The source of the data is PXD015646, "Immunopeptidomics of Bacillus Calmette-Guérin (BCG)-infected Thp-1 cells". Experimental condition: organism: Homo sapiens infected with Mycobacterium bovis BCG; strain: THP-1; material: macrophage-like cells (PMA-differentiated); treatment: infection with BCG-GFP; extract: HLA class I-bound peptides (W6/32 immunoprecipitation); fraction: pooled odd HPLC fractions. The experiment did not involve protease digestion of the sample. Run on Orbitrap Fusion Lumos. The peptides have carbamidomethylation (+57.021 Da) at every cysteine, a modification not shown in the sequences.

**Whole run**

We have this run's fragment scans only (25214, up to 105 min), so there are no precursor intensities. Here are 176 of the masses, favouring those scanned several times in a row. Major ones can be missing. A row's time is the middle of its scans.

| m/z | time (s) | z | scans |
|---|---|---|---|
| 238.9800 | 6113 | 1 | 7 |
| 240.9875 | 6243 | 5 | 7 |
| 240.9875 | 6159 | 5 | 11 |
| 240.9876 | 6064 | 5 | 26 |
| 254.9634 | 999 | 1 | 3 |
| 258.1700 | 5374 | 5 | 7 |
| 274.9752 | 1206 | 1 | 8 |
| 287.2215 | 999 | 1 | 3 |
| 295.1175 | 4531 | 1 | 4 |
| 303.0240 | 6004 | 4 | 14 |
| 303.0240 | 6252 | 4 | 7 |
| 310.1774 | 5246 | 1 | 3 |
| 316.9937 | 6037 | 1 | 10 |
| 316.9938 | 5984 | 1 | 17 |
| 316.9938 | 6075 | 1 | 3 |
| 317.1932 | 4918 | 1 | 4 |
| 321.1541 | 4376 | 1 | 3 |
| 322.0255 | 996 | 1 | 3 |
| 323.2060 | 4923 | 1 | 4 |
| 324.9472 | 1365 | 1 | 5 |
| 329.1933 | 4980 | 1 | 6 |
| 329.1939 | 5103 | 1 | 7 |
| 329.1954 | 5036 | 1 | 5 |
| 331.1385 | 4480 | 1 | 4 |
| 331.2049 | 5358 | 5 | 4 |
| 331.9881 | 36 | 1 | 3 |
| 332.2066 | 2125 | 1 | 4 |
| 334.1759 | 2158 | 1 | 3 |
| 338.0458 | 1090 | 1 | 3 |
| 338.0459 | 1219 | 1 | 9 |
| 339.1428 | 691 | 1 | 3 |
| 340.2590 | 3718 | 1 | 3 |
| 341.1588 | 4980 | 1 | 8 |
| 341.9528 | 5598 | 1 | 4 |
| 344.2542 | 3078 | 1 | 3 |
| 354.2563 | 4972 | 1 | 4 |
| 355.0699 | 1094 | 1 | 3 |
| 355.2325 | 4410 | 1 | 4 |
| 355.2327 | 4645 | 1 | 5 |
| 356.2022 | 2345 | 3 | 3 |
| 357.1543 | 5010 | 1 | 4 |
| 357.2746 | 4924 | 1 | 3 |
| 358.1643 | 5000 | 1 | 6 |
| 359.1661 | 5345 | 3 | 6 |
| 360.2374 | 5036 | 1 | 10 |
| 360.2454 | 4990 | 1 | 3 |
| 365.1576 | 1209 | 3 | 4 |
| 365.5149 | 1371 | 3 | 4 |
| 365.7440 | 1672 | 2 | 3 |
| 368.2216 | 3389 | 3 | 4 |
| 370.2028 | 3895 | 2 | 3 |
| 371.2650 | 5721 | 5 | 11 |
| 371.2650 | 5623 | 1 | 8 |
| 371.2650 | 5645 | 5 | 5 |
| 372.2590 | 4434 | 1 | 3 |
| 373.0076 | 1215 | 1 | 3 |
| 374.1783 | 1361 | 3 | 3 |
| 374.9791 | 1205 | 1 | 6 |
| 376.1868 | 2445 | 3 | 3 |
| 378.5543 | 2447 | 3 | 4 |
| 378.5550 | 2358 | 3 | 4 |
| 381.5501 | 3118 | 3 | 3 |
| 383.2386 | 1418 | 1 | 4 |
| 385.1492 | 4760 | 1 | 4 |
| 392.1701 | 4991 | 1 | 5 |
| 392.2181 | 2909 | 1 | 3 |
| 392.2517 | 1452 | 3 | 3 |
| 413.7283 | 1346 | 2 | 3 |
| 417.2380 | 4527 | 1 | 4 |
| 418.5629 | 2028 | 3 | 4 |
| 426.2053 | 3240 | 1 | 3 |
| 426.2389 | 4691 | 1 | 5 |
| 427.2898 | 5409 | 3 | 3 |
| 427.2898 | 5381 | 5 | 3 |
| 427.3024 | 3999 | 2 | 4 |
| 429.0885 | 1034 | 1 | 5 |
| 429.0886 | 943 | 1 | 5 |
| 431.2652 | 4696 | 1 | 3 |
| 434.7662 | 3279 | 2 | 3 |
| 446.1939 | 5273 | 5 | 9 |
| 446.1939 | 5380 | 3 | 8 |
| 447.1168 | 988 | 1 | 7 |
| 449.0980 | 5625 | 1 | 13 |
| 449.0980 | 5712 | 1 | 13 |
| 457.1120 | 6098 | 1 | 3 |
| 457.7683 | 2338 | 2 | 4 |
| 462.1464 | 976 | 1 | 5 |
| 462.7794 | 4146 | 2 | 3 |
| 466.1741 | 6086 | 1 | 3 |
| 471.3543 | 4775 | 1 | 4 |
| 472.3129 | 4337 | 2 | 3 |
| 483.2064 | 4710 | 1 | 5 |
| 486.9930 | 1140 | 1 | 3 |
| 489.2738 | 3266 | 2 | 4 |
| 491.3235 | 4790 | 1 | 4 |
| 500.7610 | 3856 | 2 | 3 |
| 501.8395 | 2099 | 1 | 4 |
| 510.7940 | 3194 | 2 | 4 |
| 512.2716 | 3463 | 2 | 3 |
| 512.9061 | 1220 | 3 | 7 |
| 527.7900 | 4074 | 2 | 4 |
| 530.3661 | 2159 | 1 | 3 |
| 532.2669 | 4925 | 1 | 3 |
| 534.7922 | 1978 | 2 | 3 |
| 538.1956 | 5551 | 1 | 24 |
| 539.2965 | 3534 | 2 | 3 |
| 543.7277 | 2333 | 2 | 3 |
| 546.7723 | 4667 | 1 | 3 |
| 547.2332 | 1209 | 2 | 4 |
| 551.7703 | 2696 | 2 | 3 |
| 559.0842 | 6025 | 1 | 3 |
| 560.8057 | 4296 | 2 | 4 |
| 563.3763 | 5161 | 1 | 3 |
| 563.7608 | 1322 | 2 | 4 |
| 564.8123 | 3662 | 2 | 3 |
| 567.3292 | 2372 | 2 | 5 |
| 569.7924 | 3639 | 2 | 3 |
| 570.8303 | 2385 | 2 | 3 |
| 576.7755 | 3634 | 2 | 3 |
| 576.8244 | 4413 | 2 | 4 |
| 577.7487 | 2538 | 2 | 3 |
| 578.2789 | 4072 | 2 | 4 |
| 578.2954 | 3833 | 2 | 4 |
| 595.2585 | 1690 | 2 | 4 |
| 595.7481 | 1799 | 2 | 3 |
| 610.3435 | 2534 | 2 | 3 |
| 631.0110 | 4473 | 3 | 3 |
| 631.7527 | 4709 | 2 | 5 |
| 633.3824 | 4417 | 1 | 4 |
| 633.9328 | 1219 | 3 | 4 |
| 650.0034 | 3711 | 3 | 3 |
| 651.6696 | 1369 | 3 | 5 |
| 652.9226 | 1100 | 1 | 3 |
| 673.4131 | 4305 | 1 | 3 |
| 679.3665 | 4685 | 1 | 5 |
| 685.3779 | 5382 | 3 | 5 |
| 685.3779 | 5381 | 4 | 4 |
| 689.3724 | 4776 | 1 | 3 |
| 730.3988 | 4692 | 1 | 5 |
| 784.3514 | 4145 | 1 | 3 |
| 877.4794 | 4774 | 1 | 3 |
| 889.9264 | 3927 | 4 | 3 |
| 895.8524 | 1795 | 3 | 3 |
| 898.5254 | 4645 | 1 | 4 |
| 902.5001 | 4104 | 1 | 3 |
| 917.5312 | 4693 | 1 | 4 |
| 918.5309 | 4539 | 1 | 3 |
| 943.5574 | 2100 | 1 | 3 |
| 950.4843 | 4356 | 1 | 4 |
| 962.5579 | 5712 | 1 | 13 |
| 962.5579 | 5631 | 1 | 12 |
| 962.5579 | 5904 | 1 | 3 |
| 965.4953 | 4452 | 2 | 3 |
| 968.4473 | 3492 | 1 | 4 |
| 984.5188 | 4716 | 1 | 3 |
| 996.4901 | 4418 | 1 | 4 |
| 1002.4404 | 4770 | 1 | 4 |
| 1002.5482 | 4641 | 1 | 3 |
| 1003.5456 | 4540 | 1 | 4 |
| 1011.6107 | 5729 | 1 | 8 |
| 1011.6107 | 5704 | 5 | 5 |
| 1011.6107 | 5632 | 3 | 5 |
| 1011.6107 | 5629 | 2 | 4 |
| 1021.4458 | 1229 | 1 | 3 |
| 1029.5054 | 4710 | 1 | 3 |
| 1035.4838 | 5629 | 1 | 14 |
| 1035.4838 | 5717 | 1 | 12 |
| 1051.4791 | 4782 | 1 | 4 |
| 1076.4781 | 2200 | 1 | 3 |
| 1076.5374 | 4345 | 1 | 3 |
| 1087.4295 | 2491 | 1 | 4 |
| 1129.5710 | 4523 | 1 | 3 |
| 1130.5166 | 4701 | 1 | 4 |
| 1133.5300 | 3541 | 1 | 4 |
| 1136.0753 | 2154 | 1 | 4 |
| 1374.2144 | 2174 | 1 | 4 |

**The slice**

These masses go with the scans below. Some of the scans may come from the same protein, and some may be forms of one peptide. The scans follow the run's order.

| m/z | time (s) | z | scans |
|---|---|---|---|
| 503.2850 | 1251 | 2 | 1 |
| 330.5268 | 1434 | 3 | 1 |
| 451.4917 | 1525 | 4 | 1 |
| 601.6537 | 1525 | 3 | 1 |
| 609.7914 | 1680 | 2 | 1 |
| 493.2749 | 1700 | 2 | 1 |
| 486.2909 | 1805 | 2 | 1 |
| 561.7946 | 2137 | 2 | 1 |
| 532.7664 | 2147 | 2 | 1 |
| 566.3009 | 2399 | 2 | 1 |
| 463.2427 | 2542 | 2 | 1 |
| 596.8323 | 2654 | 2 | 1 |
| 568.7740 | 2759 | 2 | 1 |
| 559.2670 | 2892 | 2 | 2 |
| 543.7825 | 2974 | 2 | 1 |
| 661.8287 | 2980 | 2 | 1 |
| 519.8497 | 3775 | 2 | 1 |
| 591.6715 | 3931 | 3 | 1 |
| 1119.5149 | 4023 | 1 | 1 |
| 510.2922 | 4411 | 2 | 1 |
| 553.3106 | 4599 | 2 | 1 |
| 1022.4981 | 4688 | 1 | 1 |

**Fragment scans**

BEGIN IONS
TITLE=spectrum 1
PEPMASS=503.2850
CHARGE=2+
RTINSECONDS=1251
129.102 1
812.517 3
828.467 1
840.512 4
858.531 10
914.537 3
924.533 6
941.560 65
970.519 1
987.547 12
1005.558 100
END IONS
Candidates, best first:
#1 KAARSGLRM[Oxidation] | low, 60%
From: Adenylosuccinate synthetase isozyme 2 (ADSS2, P30520, Homo sapiens), if the peptide is right
Fragment ions: 840.512 -> b8 | 812.517 -> a8 | 1005.558 -> prec

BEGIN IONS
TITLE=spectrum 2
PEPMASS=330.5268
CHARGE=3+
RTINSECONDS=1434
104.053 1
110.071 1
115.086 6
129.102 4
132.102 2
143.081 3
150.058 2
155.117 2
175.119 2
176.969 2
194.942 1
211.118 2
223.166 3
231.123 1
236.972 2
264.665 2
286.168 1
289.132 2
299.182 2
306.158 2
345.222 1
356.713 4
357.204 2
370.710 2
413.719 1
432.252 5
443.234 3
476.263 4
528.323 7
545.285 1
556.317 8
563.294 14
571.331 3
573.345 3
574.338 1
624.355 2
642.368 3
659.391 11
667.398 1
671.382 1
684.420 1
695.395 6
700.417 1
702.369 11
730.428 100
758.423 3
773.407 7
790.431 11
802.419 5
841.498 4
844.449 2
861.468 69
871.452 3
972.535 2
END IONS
Candidates, best first:
#1 KAARSGLRM | high, 99%
From: Adenylosuccinate synthetase isozyme 2 (ADSS2, P30520, Homo sapiens)
Fragment ions: 150.058 -> y1 | 306.158 -> y2 | 476.263 -> y4 | 563.294 -> y5 | 790.431 -> y7 | 861.468 -> y8 | 571.331 -> b6 | 286.168 -> b6^2+ | 289.132 -> y2-NH3 | 545.285 -> y5-H2O | 702.369 -> y6-NH3 | 773.407 -> y7-NH3 | 844.449 -> y8-NH3 | 299.182 -> internal AAR | 104.053 -> M immonium

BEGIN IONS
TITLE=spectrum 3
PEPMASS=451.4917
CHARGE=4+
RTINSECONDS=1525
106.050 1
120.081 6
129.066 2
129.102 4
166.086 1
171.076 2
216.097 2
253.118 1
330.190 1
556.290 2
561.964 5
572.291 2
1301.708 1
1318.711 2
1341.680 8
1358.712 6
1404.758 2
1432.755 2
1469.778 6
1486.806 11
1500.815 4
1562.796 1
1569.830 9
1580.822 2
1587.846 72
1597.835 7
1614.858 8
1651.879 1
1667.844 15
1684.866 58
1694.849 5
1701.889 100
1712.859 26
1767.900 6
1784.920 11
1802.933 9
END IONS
Candidates, best first:
#1 TNTKGKRRGTRYMFS | high, 99%
From: Large ribosomal subunit protein eL21 (RPL21, P46778, Homo sapiens)
Fragment ions: 106.050 -> y1 | 253.118 -> y2 | 1358.712 -> y11 | 1486.806 -> y12 | 1587.846 -> y13 | 1701.889 -> y14 | 216.097 -> b2 | 1341.680 -> y11-NH3 | 1469.778 -> y12-NH3 | 1569.830 -> y13-H2O | 1684.866 -> y14-NH3 | 1802.933 -> prec | 120.081 -> F immonium

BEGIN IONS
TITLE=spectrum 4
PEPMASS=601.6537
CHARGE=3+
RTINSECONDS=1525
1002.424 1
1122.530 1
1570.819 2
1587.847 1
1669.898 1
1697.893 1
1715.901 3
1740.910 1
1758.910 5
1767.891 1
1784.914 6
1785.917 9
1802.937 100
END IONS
Candidates, best first:
#1 TNTKGKRRGTRYMFS | low, 60%
From: Large ribosomal subunit protein eL21 (RPL21, P46778, Homo sapiens), if the peptide is right
Fragment ions: 1587.847 -> y13 | 1697.893 -> b14 | 1570.819 -> y13-NH3 | 1669.898 -> a14 | 1802.937 -> prec

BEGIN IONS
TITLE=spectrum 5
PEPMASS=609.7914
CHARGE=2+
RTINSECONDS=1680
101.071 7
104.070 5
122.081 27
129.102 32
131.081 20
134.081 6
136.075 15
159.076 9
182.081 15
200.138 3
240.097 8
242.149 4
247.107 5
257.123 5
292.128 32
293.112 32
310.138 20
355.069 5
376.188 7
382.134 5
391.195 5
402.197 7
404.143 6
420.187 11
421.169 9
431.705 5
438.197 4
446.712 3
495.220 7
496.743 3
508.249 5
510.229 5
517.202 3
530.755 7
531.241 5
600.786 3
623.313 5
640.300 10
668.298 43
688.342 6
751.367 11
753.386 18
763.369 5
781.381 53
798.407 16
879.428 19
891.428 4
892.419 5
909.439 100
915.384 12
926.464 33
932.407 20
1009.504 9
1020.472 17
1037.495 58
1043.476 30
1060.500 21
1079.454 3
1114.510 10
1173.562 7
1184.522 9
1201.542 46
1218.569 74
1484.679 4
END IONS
Candidates, best first:
#1 SAKDEHLQQY | high, 99%
From: FK506-binding protein 15 (FKBP15, Q5T1M5, Homo sapiens)
Fragment ions: 182.081 -> y1 | 310.138 -> y2 | 438.197 -> y3 | 688.342 -> y5 | 932.407 -> y7 | 1060.500 -> y8 | 530.755 -> y8^2+ | 159.076 -> b2 | 402.197 -> b4 | 531.241 -> b5 | 668.298 -> b6 | 781.381 -> b7 | 391.195 -> b7^2+ | 909.439 -> b8 | 1037.495 -> b9 | 292.128 -> y2-H2O | 293.112 -> y2-NH3 | 420.187 -> y3-H2O | 421.169 -> y3-NH3 | 915.384 -> y7-NH3 | 1043.476 -> y8-NH3 | 1114.510 -> y9-NH3 | 763.369 -> b7-H2O | 891.428 -> b8-H2O | 892.419 -> b8-NH3 | 446.712 -> b8-NH3^2+ | 1020.472 -> b9-NH3 | 131.081 -> a2 | 640.300 -> a6 | 753.386 -> a7 | 1009.504 -> a9 | 600.786 -> prec-H2O^2+ | 1218.569 -> prec | 200.138 -> internal AK | 242.149 -> internal LQ | 257.123 -> internal QQ | 382.134 -> internal DEH | 495.220 -> internal DEHL | 508.249 -> internal EHLQ | 510.229 -> internal KDEH | 101.071 -> Q immonium | 136.075 -> Y immonium

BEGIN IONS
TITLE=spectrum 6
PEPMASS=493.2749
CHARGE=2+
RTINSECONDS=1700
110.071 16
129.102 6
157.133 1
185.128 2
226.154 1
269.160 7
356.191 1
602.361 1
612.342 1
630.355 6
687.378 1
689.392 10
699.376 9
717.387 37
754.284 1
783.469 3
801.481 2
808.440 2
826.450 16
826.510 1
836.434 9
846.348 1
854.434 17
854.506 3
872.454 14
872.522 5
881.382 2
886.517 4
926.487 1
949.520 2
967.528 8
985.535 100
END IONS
Candidates, best first:
#1 RAITTSSHL | fairly high, 90%
From: Zinc finger protein 562 (ZNF562, Q6V9R5, Homo sapiens)
Fragment ions: 269.160 -> y2 | 356.191 -> y3 | 630.355 -> b6 | 717.387 -> b7 | 612.342 -> b6-H2O | 699.376 -> b7-H2O | 836.434 -> b8-H2O | 602.361 -> a6 | 689.392 -> a7 | 985.535 -> prec | 110.071 -> H immonium

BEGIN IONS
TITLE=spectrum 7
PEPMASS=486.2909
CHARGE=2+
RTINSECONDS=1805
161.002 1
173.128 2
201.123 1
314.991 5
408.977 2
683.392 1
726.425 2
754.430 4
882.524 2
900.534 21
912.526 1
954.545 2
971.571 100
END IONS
Candidates, best first:
#1 SLARNLARA | fairly high, 90%
From: Nuclear pore complex protein Nup85 (NUP85, Q9BW27, Homo sapiens)
Fragment ions: 201.123 -> b2 | 726.425 -> b7 | 882.524 -> b8 | 683.392 -> y6-NH3 | 754.430 -> y7-NH3 | 173.128 -> a2 | 971.571 -> prec

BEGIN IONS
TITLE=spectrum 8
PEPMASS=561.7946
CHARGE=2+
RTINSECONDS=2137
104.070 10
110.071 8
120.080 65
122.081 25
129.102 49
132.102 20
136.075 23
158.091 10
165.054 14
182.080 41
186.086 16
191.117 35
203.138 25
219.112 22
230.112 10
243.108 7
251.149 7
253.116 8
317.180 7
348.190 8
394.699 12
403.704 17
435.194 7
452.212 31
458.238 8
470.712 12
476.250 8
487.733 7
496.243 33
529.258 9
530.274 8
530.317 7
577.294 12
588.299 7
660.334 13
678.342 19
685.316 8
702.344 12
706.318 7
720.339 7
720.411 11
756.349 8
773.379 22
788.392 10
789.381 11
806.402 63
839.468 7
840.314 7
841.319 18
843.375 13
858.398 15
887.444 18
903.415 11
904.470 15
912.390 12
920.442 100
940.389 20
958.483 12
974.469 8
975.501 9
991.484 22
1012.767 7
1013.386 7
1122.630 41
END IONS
Candidates, best first:
#1 FAKETTQNAL | high, 99%
From: MAP kinase-activated protein kinase 3 (MAPKAPK3, Q16644, Homo sapiens)
Fragment ions: 132.102 -> y1 | 203.138 -> y2 | 317.180 -> y3 | 904.470 -> y8 | 975.501 -> y9 | 219.112 -> b2 | 476.250 -> b4 | 577.294 -> b5 | 678.342 -> b6 | 806.402 -> b7 | 403.704 -> b7^2+ | 920.442 -> b8 | 991.484 -> b9 | 496.243 -> b9^2+ | 529.258 -> y5-NH3 | 887.444 -> y8-NH3 | 958.483 -> y9-NH3 | 458.238 -> b4-H2O | 660.334 -> b6-H2O | 788.392 -> b7-H2O | 789.381 -> b7-NH3 | 394.699 -> b7-H2O^2+ | 903.415 -> b8-NH3 | 452.212 -> b8-NH3^2+ | 487.733 -> b9-NH3^2+ | 191.117 -> a2 | 158.091 -> internal NA-CO | 186.086 -> internal NA | 230.112 -> internal TQ | 243.108 -> internal QN | 120.080 -> F immonium

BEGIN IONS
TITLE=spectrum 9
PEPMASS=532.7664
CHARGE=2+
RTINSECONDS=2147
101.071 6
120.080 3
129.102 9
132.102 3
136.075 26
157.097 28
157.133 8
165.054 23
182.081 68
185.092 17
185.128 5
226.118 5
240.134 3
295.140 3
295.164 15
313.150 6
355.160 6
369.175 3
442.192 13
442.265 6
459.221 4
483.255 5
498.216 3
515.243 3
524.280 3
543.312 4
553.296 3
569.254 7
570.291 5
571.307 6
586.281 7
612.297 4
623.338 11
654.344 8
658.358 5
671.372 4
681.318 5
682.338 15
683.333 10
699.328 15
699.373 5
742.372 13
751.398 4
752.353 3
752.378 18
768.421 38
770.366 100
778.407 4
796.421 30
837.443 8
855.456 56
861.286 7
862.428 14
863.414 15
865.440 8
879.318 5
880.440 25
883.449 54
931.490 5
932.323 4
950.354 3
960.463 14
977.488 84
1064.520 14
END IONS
Candidates, best first:
#1 SPQEKEALY | high, 99%
From: ADP-ribosylation factor-binding protein GGA2 (GGA2, Q9UJY4, Homo sapiens)
Fragment ions: 182.081 -> y1 | 295.164 -> y2 | 623.338 -> y5 | 752.378 -> y6 | 880.440 -> y7 | 977.488 -> y8 | 185.092 -> b2 | 313.150 -> b3 | 442.192 -> b4 | 570.291 -> b5 | 699.328 -> b6 | 770.366 -> b7 | 883.449 -> b8 | 862.428 -> y7-H2O | 863.414 -> y7-NH3 | 960.463 -> y8-NH3 | 295.140 -> b3-H2O | 681.318 -> b6-H2O | 752.353 -> b7-H2O | 865.440 -> b8-H2O | 157.097 -> a2 | 742.372 -> a7 | 855.456 -> a8 | 1064.520 -> prec | 157.133 -> internal AL-CO | 185.128 -> internal AL | 226.118 -> internal PQ | 355.160 -> internal PQE | 442.265 -> internal KEAL | 483.255 -> internal PQEK | 515.243 -> internal QEKE | 612.297 -> internal PQEKE | 683.333 -> internal PQEKEA | 101.071 -> Q immonium | 136.075 -> Y immonium

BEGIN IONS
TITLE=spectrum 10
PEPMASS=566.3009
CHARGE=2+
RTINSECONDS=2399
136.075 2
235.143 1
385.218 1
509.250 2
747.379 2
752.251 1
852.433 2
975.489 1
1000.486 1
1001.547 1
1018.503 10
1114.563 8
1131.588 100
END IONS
Candidates, best first: unknown

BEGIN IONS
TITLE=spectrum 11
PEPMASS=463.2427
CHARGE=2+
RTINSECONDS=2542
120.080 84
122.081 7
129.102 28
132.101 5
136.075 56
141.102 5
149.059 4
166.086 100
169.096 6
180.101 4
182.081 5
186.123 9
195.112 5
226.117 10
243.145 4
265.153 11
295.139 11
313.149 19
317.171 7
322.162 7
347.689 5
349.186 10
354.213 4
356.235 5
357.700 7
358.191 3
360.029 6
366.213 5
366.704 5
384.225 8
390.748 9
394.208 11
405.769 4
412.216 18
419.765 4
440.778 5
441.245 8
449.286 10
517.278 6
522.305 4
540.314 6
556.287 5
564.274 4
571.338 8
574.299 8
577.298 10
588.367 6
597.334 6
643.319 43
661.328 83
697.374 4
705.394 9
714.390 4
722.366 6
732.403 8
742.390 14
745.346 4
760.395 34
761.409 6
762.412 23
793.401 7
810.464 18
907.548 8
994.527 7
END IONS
Candidates, best first:
#1 YGKPAGSVF | high, 99%
From: Dedicator of cytokinesis protein 11 (DOCK11, Q5JSL3, Homo sapiens)
Fragment ions: 166.086 -> y1 | 265.153 -> y2 | 577.298 -> y6 | 705.394 -> y7 | 762.412 -> y8 | 349.186 -> b3 | 517.278 -> b5 | 574.299 -> b6 | 661.328 -> b7 | 760.395 -> b8 | 556.287 -> b6-H2O | 643.319 -> b7-H2O | 322.162 -> b7-H2O^2+ | 742.390 -> b8-H2O | 732.403 -> a8 | 141.102 -> internal PA-CO | 169.096 -> internal PA | 186.123 -> internal GK | 226.117 -> internal PAG | 313.149 -> internal PAGS | 354.213 -> internal GKPA | 412.216 -> internal PAGSV | 120.080 -> F immonium | 136.075 -> Y immonium

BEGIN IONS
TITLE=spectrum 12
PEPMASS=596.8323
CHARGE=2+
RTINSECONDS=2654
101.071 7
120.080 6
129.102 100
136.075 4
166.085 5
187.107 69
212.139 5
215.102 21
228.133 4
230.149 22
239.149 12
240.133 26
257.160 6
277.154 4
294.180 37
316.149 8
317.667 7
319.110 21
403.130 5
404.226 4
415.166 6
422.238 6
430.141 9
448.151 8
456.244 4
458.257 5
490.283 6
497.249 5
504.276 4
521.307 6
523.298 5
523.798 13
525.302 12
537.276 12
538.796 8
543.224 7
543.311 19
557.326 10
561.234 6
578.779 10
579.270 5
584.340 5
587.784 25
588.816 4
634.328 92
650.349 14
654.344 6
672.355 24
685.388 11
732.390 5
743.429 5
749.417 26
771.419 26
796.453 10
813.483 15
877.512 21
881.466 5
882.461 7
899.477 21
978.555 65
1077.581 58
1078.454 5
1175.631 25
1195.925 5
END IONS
Candidates, best first:
#1 DVTKVEVQKF | high, 99%
From: RNA-binding protein 12B (RBM12B, Q8IXT5, Homo sapiens)
Fragment ions: 166.085 -> y1 | 294.180 -> y2 | 422.238 -> y3 | 521.307 -> y4 | 650.349 -> y5 | 749.417 -> y6 | 877.512 -> y7 | 978.555 -> y8 | 215.102 -> b2 | 316.149 -> b3 | 543.311 -> b5 | 672.355 -> b6 | 771.419 -> b7 | 899.477 -> b8 | 277.154 -> y2-NH3 | 404.226 -> y3-H2O | 504.276 -> y4-NH3 | 732.390 -> y6-NH3 | 525.302 -> b5-H2O | 654.344 -> b6-H2O | 881.466 -> b8-H2O | 882.461 -> b8-NH3 | 187.107 -> a2 | 743.429 -> a7 | 212.139 -> internal TK-H2O | 228.133 -> internal VQ | 230.149 -> internal TK | 257.160 -> internal QK | 456.244 -> internal VEVQ | 458.257 -> internal TKVE | 101.071 -> Q immonium | 120.080 -> F immonium

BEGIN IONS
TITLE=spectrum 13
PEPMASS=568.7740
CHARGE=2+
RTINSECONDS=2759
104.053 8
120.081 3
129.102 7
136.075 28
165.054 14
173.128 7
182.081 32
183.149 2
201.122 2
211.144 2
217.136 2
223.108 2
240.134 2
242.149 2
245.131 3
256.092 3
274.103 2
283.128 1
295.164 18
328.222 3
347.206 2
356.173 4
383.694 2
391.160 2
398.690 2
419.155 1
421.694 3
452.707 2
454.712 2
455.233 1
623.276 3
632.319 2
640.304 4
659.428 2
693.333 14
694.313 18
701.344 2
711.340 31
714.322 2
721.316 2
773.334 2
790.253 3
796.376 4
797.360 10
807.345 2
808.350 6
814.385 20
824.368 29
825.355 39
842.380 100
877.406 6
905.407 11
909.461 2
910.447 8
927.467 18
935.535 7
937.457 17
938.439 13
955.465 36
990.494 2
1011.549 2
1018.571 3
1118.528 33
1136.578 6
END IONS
Candidates, best first:
#1 QPREEAMLY | fairly high, 95%
From: Endoplasmic reticulum protein SC65 (P3H4, Q92791, Homo sapiens)
Fragment ions: 182.081 -> y1 | 295.164 -> y2 | 640.304 -> b5 | 711.340 -> b6 | 356.173 -> b6^2+ | 842.380 -> b7 | 421.694 -> b7^2+ | 955.465 -> b8 | 623.276 -> b5-NH3 | 693.333 -> b6-H2O | 694.313 -> b6-NH3 | 824.368 -> b7-H2O | 825.355 -> b7-NH3 | 937.457 -> b8-H2O | 938.439 -> b8-NH3 | 814.385 -> a7 | 927.467 -> a8 | 217.136 -> internal ML-CO | 245.131 -> internal ML | 714.322 -> internal PREEAM | 104.053 -> M immonium | 136.075 -> Y immonium

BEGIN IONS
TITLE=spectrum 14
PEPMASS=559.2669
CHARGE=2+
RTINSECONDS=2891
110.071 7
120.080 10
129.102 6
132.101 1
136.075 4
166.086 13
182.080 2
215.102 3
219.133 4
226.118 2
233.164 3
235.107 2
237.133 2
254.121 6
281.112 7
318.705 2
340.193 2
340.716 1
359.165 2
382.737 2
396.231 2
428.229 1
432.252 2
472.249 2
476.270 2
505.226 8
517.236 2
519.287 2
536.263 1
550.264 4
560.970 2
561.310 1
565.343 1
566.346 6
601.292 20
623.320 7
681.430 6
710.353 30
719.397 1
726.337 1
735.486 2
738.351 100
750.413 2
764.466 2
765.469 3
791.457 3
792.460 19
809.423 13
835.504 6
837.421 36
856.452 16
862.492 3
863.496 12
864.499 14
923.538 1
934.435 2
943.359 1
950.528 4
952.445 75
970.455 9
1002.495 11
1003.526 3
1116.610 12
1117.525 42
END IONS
Candidates, best first:
#1 DSRLEHVDF | high, 99%
From: DENN domain-containing protein 2A (DENND2A, Q9ULE3, Homo sapiens) (or a close relative)
Fragment ions: 166.086 -> y1 | 281.112 -> y2 | 517.236 -> y4 | 1002.495 -> y8 | 359.165 -> b3 | 472.249 -> b4 | 601.292 -> b5 | 738.351 -> b6 | 837.421 -> b7 | 952.445 -> b8 | 934.435 -> b8-H2O | 710.353 -> a6 | 809.423 -> a7 | 550.264 -> prec-H2O^2+ | 1117.525 -> prec | 215.102 -> internal VD | 237.133 -> internal HV | 110.071 -> H immonium | 120.080 -> F immonium

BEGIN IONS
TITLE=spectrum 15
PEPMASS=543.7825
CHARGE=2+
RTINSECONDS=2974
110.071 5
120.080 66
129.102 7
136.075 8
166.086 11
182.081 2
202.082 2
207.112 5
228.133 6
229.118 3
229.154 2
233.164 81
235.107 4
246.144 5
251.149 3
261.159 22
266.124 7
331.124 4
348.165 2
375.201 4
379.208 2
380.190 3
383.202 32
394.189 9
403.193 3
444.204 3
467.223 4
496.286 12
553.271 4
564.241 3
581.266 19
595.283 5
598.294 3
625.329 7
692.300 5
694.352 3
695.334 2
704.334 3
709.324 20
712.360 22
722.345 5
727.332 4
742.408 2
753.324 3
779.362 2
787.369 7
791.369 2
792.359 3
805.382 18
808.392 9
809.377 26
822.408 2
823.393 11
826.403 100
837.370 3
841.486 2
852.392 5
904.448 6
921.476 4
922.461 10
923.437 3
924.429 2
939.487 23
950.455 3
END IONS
Candidates, best first:
#1 FLNSEIHQV | high, 99%
From: TBC1 domain family member 2A (TBC1D2, Q9BYX2, Homo sapiens)
Fragment ions: 246.144 -> y2 | 383.202 -> y3 | 496.286 -> y4 | 625.329 -> y5 | 712.360 -> y6 | 826.403 -> y7 | 939.487 -> y8 | 261.159 -> b2 | 375.201 -> b3 | 228.133 -> y2-H2O | 229.118 -> y2-NH3 | 694.352 -> y6-H2O | 695.334 -> y6-NH3 | 808.392 -> y7-H2O | 809.377 -> y7-NH3 | 921.476 -> y8-H2O | 922.461 -> y8-NH3 | 233.164 -> a2 | 202.082 -> internal NS | 251.149 -> internal IH | 266.124 -> internal HQ | 331.124 -> internal NSE | 379.208 -> internal IHQ | 380.190 -> internal EIH | 467.223 -> internal SEIH | 110.071 -> H immonium | 120.080 -> F immonium

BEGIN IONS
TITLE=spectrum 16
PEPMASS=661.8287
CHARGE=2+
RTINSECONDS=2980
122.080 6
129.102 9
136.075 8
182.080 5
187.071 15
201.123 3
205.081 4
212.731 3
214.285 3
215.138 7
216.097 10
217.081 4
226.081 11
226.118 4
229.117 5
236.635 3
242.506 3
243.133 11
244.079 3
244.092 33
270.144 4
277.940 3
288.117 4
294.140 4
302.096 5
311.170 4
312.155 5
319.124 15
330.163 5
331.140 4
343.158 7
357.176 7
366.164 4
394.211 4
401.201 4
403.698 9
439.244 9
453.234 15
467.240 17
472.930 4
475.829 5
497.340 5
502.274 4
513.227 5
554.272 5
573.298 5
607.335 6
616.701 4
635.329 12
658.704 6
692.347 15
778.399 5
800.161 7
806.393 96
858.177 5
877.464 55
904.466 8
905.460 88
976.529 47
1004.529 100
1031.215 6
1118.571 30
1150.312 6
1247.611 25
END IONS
Candidates, best first:
#1 RYFPAGNVVNEG | high, 99%
From: Golgi-associated plant pathogenesis-related protein 1 (GLIPR2, Q9H4G4, Homo sapiens)
Fragment ions: 205.081 -> y2 | 319.124 -> y3 | 467.240 -> b3 | 635.329 -> b5 | 692.347 -> b6 | 806.393 -> b7 | 403.698 -> b7^2+ | 905.460 -> b8 | 453.234 -> b8^2+ | 1004.529 -> b9 | 1118.571 -> b10 | 1247.611 -> b11 | 187.071 -> y2-H2O | 302.096 -> y3-NH3 | 439.244 -> a3 | 607.335 -> a5 | 778.399 -> a7 | 877.464 -> a8 | 976.529 -> a9 | 216.097 -> internal NE-CO | 226.081 -> internal NE-H2O | 226.118 -> internal PAG | 244.092 -> internal NE | 343.158 -> internal VNE | 136.075 -> Y immonium

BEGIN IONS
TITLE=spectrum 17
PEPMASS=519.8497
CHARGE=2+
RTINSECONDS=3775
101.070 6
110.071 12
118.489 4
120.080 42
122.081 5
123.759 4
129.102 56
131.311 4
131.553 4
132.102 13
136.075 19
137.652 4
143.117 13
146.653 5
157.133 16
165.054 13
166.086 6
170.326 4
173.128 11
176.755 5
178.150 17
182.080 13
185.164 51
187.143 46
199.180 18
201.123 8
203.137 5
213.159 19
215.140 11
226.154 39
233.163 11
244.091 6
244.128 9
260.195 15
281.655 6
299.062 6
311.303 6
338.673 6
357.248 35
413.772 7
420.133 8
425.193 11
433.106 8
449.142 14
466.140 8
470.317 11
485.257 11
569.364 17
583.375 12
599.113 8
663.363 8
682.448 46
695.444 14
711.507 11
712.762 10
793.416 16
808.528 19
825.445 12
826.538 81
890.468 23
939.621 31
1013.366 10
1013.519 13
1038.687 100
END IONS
Candidates, best first:
#1 VLDKLLPKL | high, 99%
From: SWI/SNF-related matrix-associated actin-dependent regulator of chromatin subfamily A member 5 (SMARCA5, O60264, Homo sapiens)
Fragment ions: 132.102 -> y1 | 260.195 -> y2 | 357.248 -> y3 | 711.507 -> y6 | 826.538 -> y7 | 413.772 -> y7^2+ | 939.621 -> y8 | 470.317 -> y8^2+ | 213.159 -> b2 | 569.364 -> b5 | 682.448 -> b6 | 808.528 -> y7-H2O | 185.164 -> a2 | 1038.687 -> prec

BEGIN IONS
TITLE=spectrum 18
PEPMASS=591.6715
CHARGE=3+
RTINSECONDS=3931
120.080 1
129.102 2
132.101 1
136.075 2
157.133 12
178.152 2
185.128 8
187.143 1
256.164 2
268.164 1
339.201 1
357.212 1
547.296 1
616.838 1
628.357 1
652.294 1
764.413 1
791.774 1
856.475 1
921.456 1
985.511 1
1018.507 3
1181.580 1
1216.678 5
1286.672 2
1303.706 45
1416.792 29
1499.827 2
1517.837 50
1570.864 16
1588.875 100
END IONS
Candidates, best first:
#1 ALATISTLEAVRGRPFA | fairly high, 90%
From: Protein CREG1 (CREG1, O75629, Homo sapiens)
Fragment ions: 547.296 -> y5 | 1216.678 -> y11 | 1303.706 -> y12 | 1416.792 -> y13 | 1517.837 -> y14 | 1588.875 -> y15 | 185.128 -> b2 | 256.164 -> b3 | 357.212 -> b4 | 856.475 -> y8-NH3 | 985.511 -> y9-NH3 | 1286.672 -> y12-NH3 | 1499.827 -> y14-H2O | 1570.864 -> y15-H2O | 339.201 -> b4-H2O | 157.133 -> a2 | 120.080 -> F immonium

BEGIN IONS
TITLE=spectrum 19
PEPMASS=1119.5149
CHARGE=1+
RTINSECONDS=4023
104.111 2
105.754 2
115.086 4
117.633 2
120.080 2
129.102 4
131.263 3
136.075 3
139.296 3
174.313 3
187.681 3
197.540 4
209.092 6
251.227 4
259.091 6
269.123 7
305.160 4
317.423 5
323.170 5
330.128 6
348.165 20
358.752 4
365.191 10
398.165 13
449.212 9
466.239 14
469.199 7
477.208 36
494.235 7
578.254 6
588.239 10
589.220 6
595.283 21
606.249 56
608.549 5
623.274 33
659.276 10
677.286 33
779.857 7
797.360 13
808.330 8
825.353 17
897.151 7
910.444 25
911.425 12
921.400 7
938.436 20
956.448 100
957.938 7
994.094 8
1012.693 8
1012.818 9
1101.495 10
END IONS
Relative to scan 13, the neutral mass is about 17.03 Da lighter. Moved by the same mass: scan 13's b5 to 623.274, b7 to 825.353, b8 to 938.436.
Candidates, best first:
#1 [Gln->pyro-Glu]-QPREEAMLY | high, 99%
From: Endoplasmic reticulum protein SC65 (P3H4, Q92791, Homo sapiens)
Fragment ions: 911.425 -> y7 | 209.092 -> b2 | 365.191 -> b3 | 494.235 -> b4 | 623.274 -> b5 | 825.353 -> b7 | 938.436 -> b8 | 477.208 -> b4-NH3 | 606.249 -> b5-NH3 | 677.286 -> b6-NH3 | 808.330 -> b7-NH3 | 466.239 -> a4 | 595.283 -> a5 | 797.360 -> a7 | 910.444 -> a8 | 1101.495 -> prec-H2O | 259.091 -> internal EE | 330.128 -> internal EEA | 136.075 -> Y immonium

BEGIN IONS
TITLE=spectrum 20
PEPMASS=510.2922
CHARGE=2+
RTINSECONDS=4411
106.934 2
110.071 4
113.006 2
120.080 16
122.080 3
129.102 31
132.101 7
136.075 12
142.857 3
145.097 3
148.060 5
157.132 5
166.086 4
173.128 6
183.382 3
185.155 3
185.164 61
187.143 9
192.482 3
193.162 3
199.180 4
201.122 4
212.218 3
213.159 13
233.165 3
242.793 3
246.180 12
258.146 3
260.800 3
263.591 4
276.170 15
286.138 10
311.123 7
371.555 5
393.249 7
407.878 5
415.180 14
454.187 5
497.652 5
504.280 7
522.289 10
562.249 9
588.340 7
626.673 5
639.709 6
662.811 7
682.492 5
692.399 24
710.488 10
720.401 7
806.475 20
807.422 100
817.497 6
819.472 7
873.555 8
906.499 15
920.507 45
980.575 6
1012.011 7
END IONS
Candidates, best first:
#1 VLDGLEFKV | high, 99%
From: Structural maintenance of chromosomes protein 2 (SMC2, O95347, Homo sapiens)
Fragment ions: 246.180 -> y2 | 393.249 -> y3 | 522.289 -> y4 | 692.399 -> y6 | 807.422 -> y7 | 920.507 -> y8 | 213.159 -> b2 | 504.280 -> y4-H2O | 185.164 -> a2 | 276.170 -> internal FK | 286.138 -> internal LDG | 415.180 -> internal DGLE | 120.080 -> F immonium

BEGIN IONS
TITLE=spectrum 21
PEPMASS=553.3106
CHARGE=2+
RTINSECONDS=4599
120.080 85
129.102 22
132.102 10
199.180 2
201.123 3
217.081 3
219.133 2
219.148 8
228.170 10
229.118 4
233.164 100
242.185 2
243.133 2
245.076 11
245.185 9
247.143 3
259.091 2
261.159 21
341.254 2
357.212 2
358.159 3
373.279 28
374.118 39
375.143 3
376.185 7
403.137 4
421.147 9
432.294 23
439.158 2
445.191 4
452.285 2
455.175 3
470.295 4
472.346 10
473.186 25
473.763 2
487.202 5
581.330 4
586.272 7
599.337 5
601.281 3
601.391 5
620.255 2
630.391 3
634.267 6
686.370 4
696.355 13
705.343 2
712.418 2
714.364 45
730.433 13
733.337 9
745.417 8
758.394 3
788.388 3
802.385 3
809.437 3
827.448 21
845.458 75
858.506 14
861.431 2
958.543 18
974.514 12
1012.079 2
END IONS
Candidates, best first:
#1 FLDEEVKLI | high, 99%
From: Ferritin light chain (FTL, P02792, Homo sapiens)
Fragment ions: 132.102 -> y1 | 245.185 -> y2 | 373.279 -> y3 | 472.346 -> y4 | 601.391 -> y5 | 730.433 -> y6 | 845.458 -> y7 | 958.543 -> y8 | 261.159 -> b2 | 376.185 -> b3 | 634.267 -> b5 | 733.337 -> b6 | 861.431 -> b7 | 974.514 -> b8 | 712.418 -> y6-H2O | 827.448 -> y7-H2O | 233.164 -> a2 | 705.343 -> a6 | 201.123 -> internal LD-CO | 217.081 -> internal DE-CO | 228.170 -> internal VK | 229.118 -> internal LD | 242.185 -> internal KL | 245.076 -> internal DE | 259.091 -> internal EE | 341.254 -> internal VKL | 357.212 -> internal EVK | 358.159 -> internal LDE | 374.118 -> internal DEE | 470.295 -> internal EVKL | 473.186 -> internal DEEV | 487.202 -> internal LDEE | 120.080 -> F immonium

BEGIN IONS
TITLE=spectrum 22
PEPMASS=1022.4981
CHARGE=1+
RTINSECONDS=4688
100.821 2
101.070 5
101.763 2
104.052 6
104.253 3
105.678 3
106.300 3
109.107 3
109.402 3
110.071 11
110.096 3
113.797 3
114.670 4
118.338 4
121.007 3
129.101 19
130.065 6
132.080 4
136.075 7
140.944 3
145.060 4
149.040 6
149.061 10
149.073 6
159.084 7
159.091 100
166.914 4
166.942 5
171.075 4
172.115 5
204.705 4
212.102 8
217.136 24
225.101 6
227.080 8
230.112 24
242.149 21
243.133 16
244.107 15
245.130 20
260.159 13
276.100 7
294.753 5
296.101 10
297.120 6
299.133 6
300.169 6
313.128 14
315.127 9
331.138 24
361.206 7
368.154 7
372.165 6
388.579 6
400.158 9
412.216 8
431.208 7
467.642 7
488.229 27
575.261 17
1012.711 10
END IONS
Candidates, best first:
#1 MLWGSSTQL | high, 99%
From: Dedicator of cytokinesis protein 11 (DOCK11, Q5JSL3, Homo sapiens)
Fragment ions: 260.159 -> y2 | 361.206 -> y3 | 245.130 -> b2 | 431.208 -> b3 | 488.229 -> b4 | 575.261 -> b5 | 242.149 -> y2-H2O | 217.136 -> a2 | 313.128 -> internal WGS-H2O | 331.138 -> internal WGS | 101.070 -> Q immonium | 104.052 -> M immonium | 159.091 -> W immonium

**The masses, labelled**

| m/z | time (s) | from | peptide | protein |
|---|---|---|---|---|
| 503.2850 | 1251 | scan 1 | KAARSGLRM[Oxidation] (uncertain) | ADSS2, if the peptide is right |
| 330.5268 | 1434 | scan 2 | KAARSGLRM | ADSS2 |
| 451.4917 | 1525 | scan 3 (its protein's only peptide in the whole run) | TNTKGKRRGTRYMFS | RPL21 (rests on one peptide) |
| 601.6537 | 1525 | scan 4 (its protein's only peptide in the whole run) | TNTKGKRRGTRYMFS (uncertain) | RPL21, if the peptide is right (rests on one peptide) |
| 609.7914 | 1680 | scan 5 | SAKDEHLQQY | FKBP15 |
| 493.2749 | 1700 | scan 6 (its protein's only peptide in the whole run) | RAITTSSHL | ZNF562 (rests on one peptide) |
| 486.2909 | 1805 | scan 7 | SLARNLARA | NUP85 |
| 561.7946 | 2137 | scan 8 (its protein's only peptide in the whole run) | FAKETTQNAL | MAPKAPK3 (rests on one peptide) |
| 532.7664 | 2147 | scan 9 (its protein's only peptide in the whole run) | SPQEKEALY | GGA2 (rests on one peptide) |
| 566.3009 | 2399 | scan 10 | no label | - |
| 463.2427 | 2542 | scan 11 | YGKPAGSVF | DOCK11 |
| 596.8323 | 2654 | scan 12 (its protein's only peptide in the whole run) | DVTKVEVQKF | RBM12B (rests on one peptide) |
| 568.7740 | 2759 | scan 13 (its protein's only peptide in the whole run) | QPREEAMLY | P3H4 (rests on one peptide) |
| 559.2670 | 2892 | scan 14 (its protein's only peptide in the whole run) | DSRLEHVDF | DENND2A (or a close relative) (rests on one peptide) |
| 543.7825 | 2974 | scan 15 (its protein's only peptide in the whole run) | FLNSEIHQV | TBC1D2 (rests on one peptide) |
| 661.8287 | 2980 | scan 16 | RYFPAGNVVNEG | GLIPR2 |
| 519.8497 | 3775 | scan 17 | VLDKLLPKL | SMARCA5 |
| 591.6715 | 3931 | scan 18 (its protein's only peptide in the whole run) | ALATISTLEAVRGRPFA | CREG1 (rests on one peptide) |
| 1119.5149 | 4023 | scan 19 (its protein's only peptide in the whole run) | [Gln->pyro-Glu]-QPREEAMLY | P3H4 (rests on one peptide) |
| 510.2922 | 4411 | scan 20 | VLDGLEFKV | SMC2 |
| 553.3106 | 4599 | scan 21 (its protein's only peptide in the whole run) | FLDEEVKLI | FTL (rests on one peptide) |
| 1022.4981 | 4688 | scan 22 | MLWGSSTQL | DOCK11 |

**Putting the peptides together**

- Scans 11 and 22: 2 peptides of Dedicator of cytokinesis protein 11 (DOCK11, Q5JSL3, Homo sapiens). These scans cover residues 427-435 and 685-693 of its 2073 residues.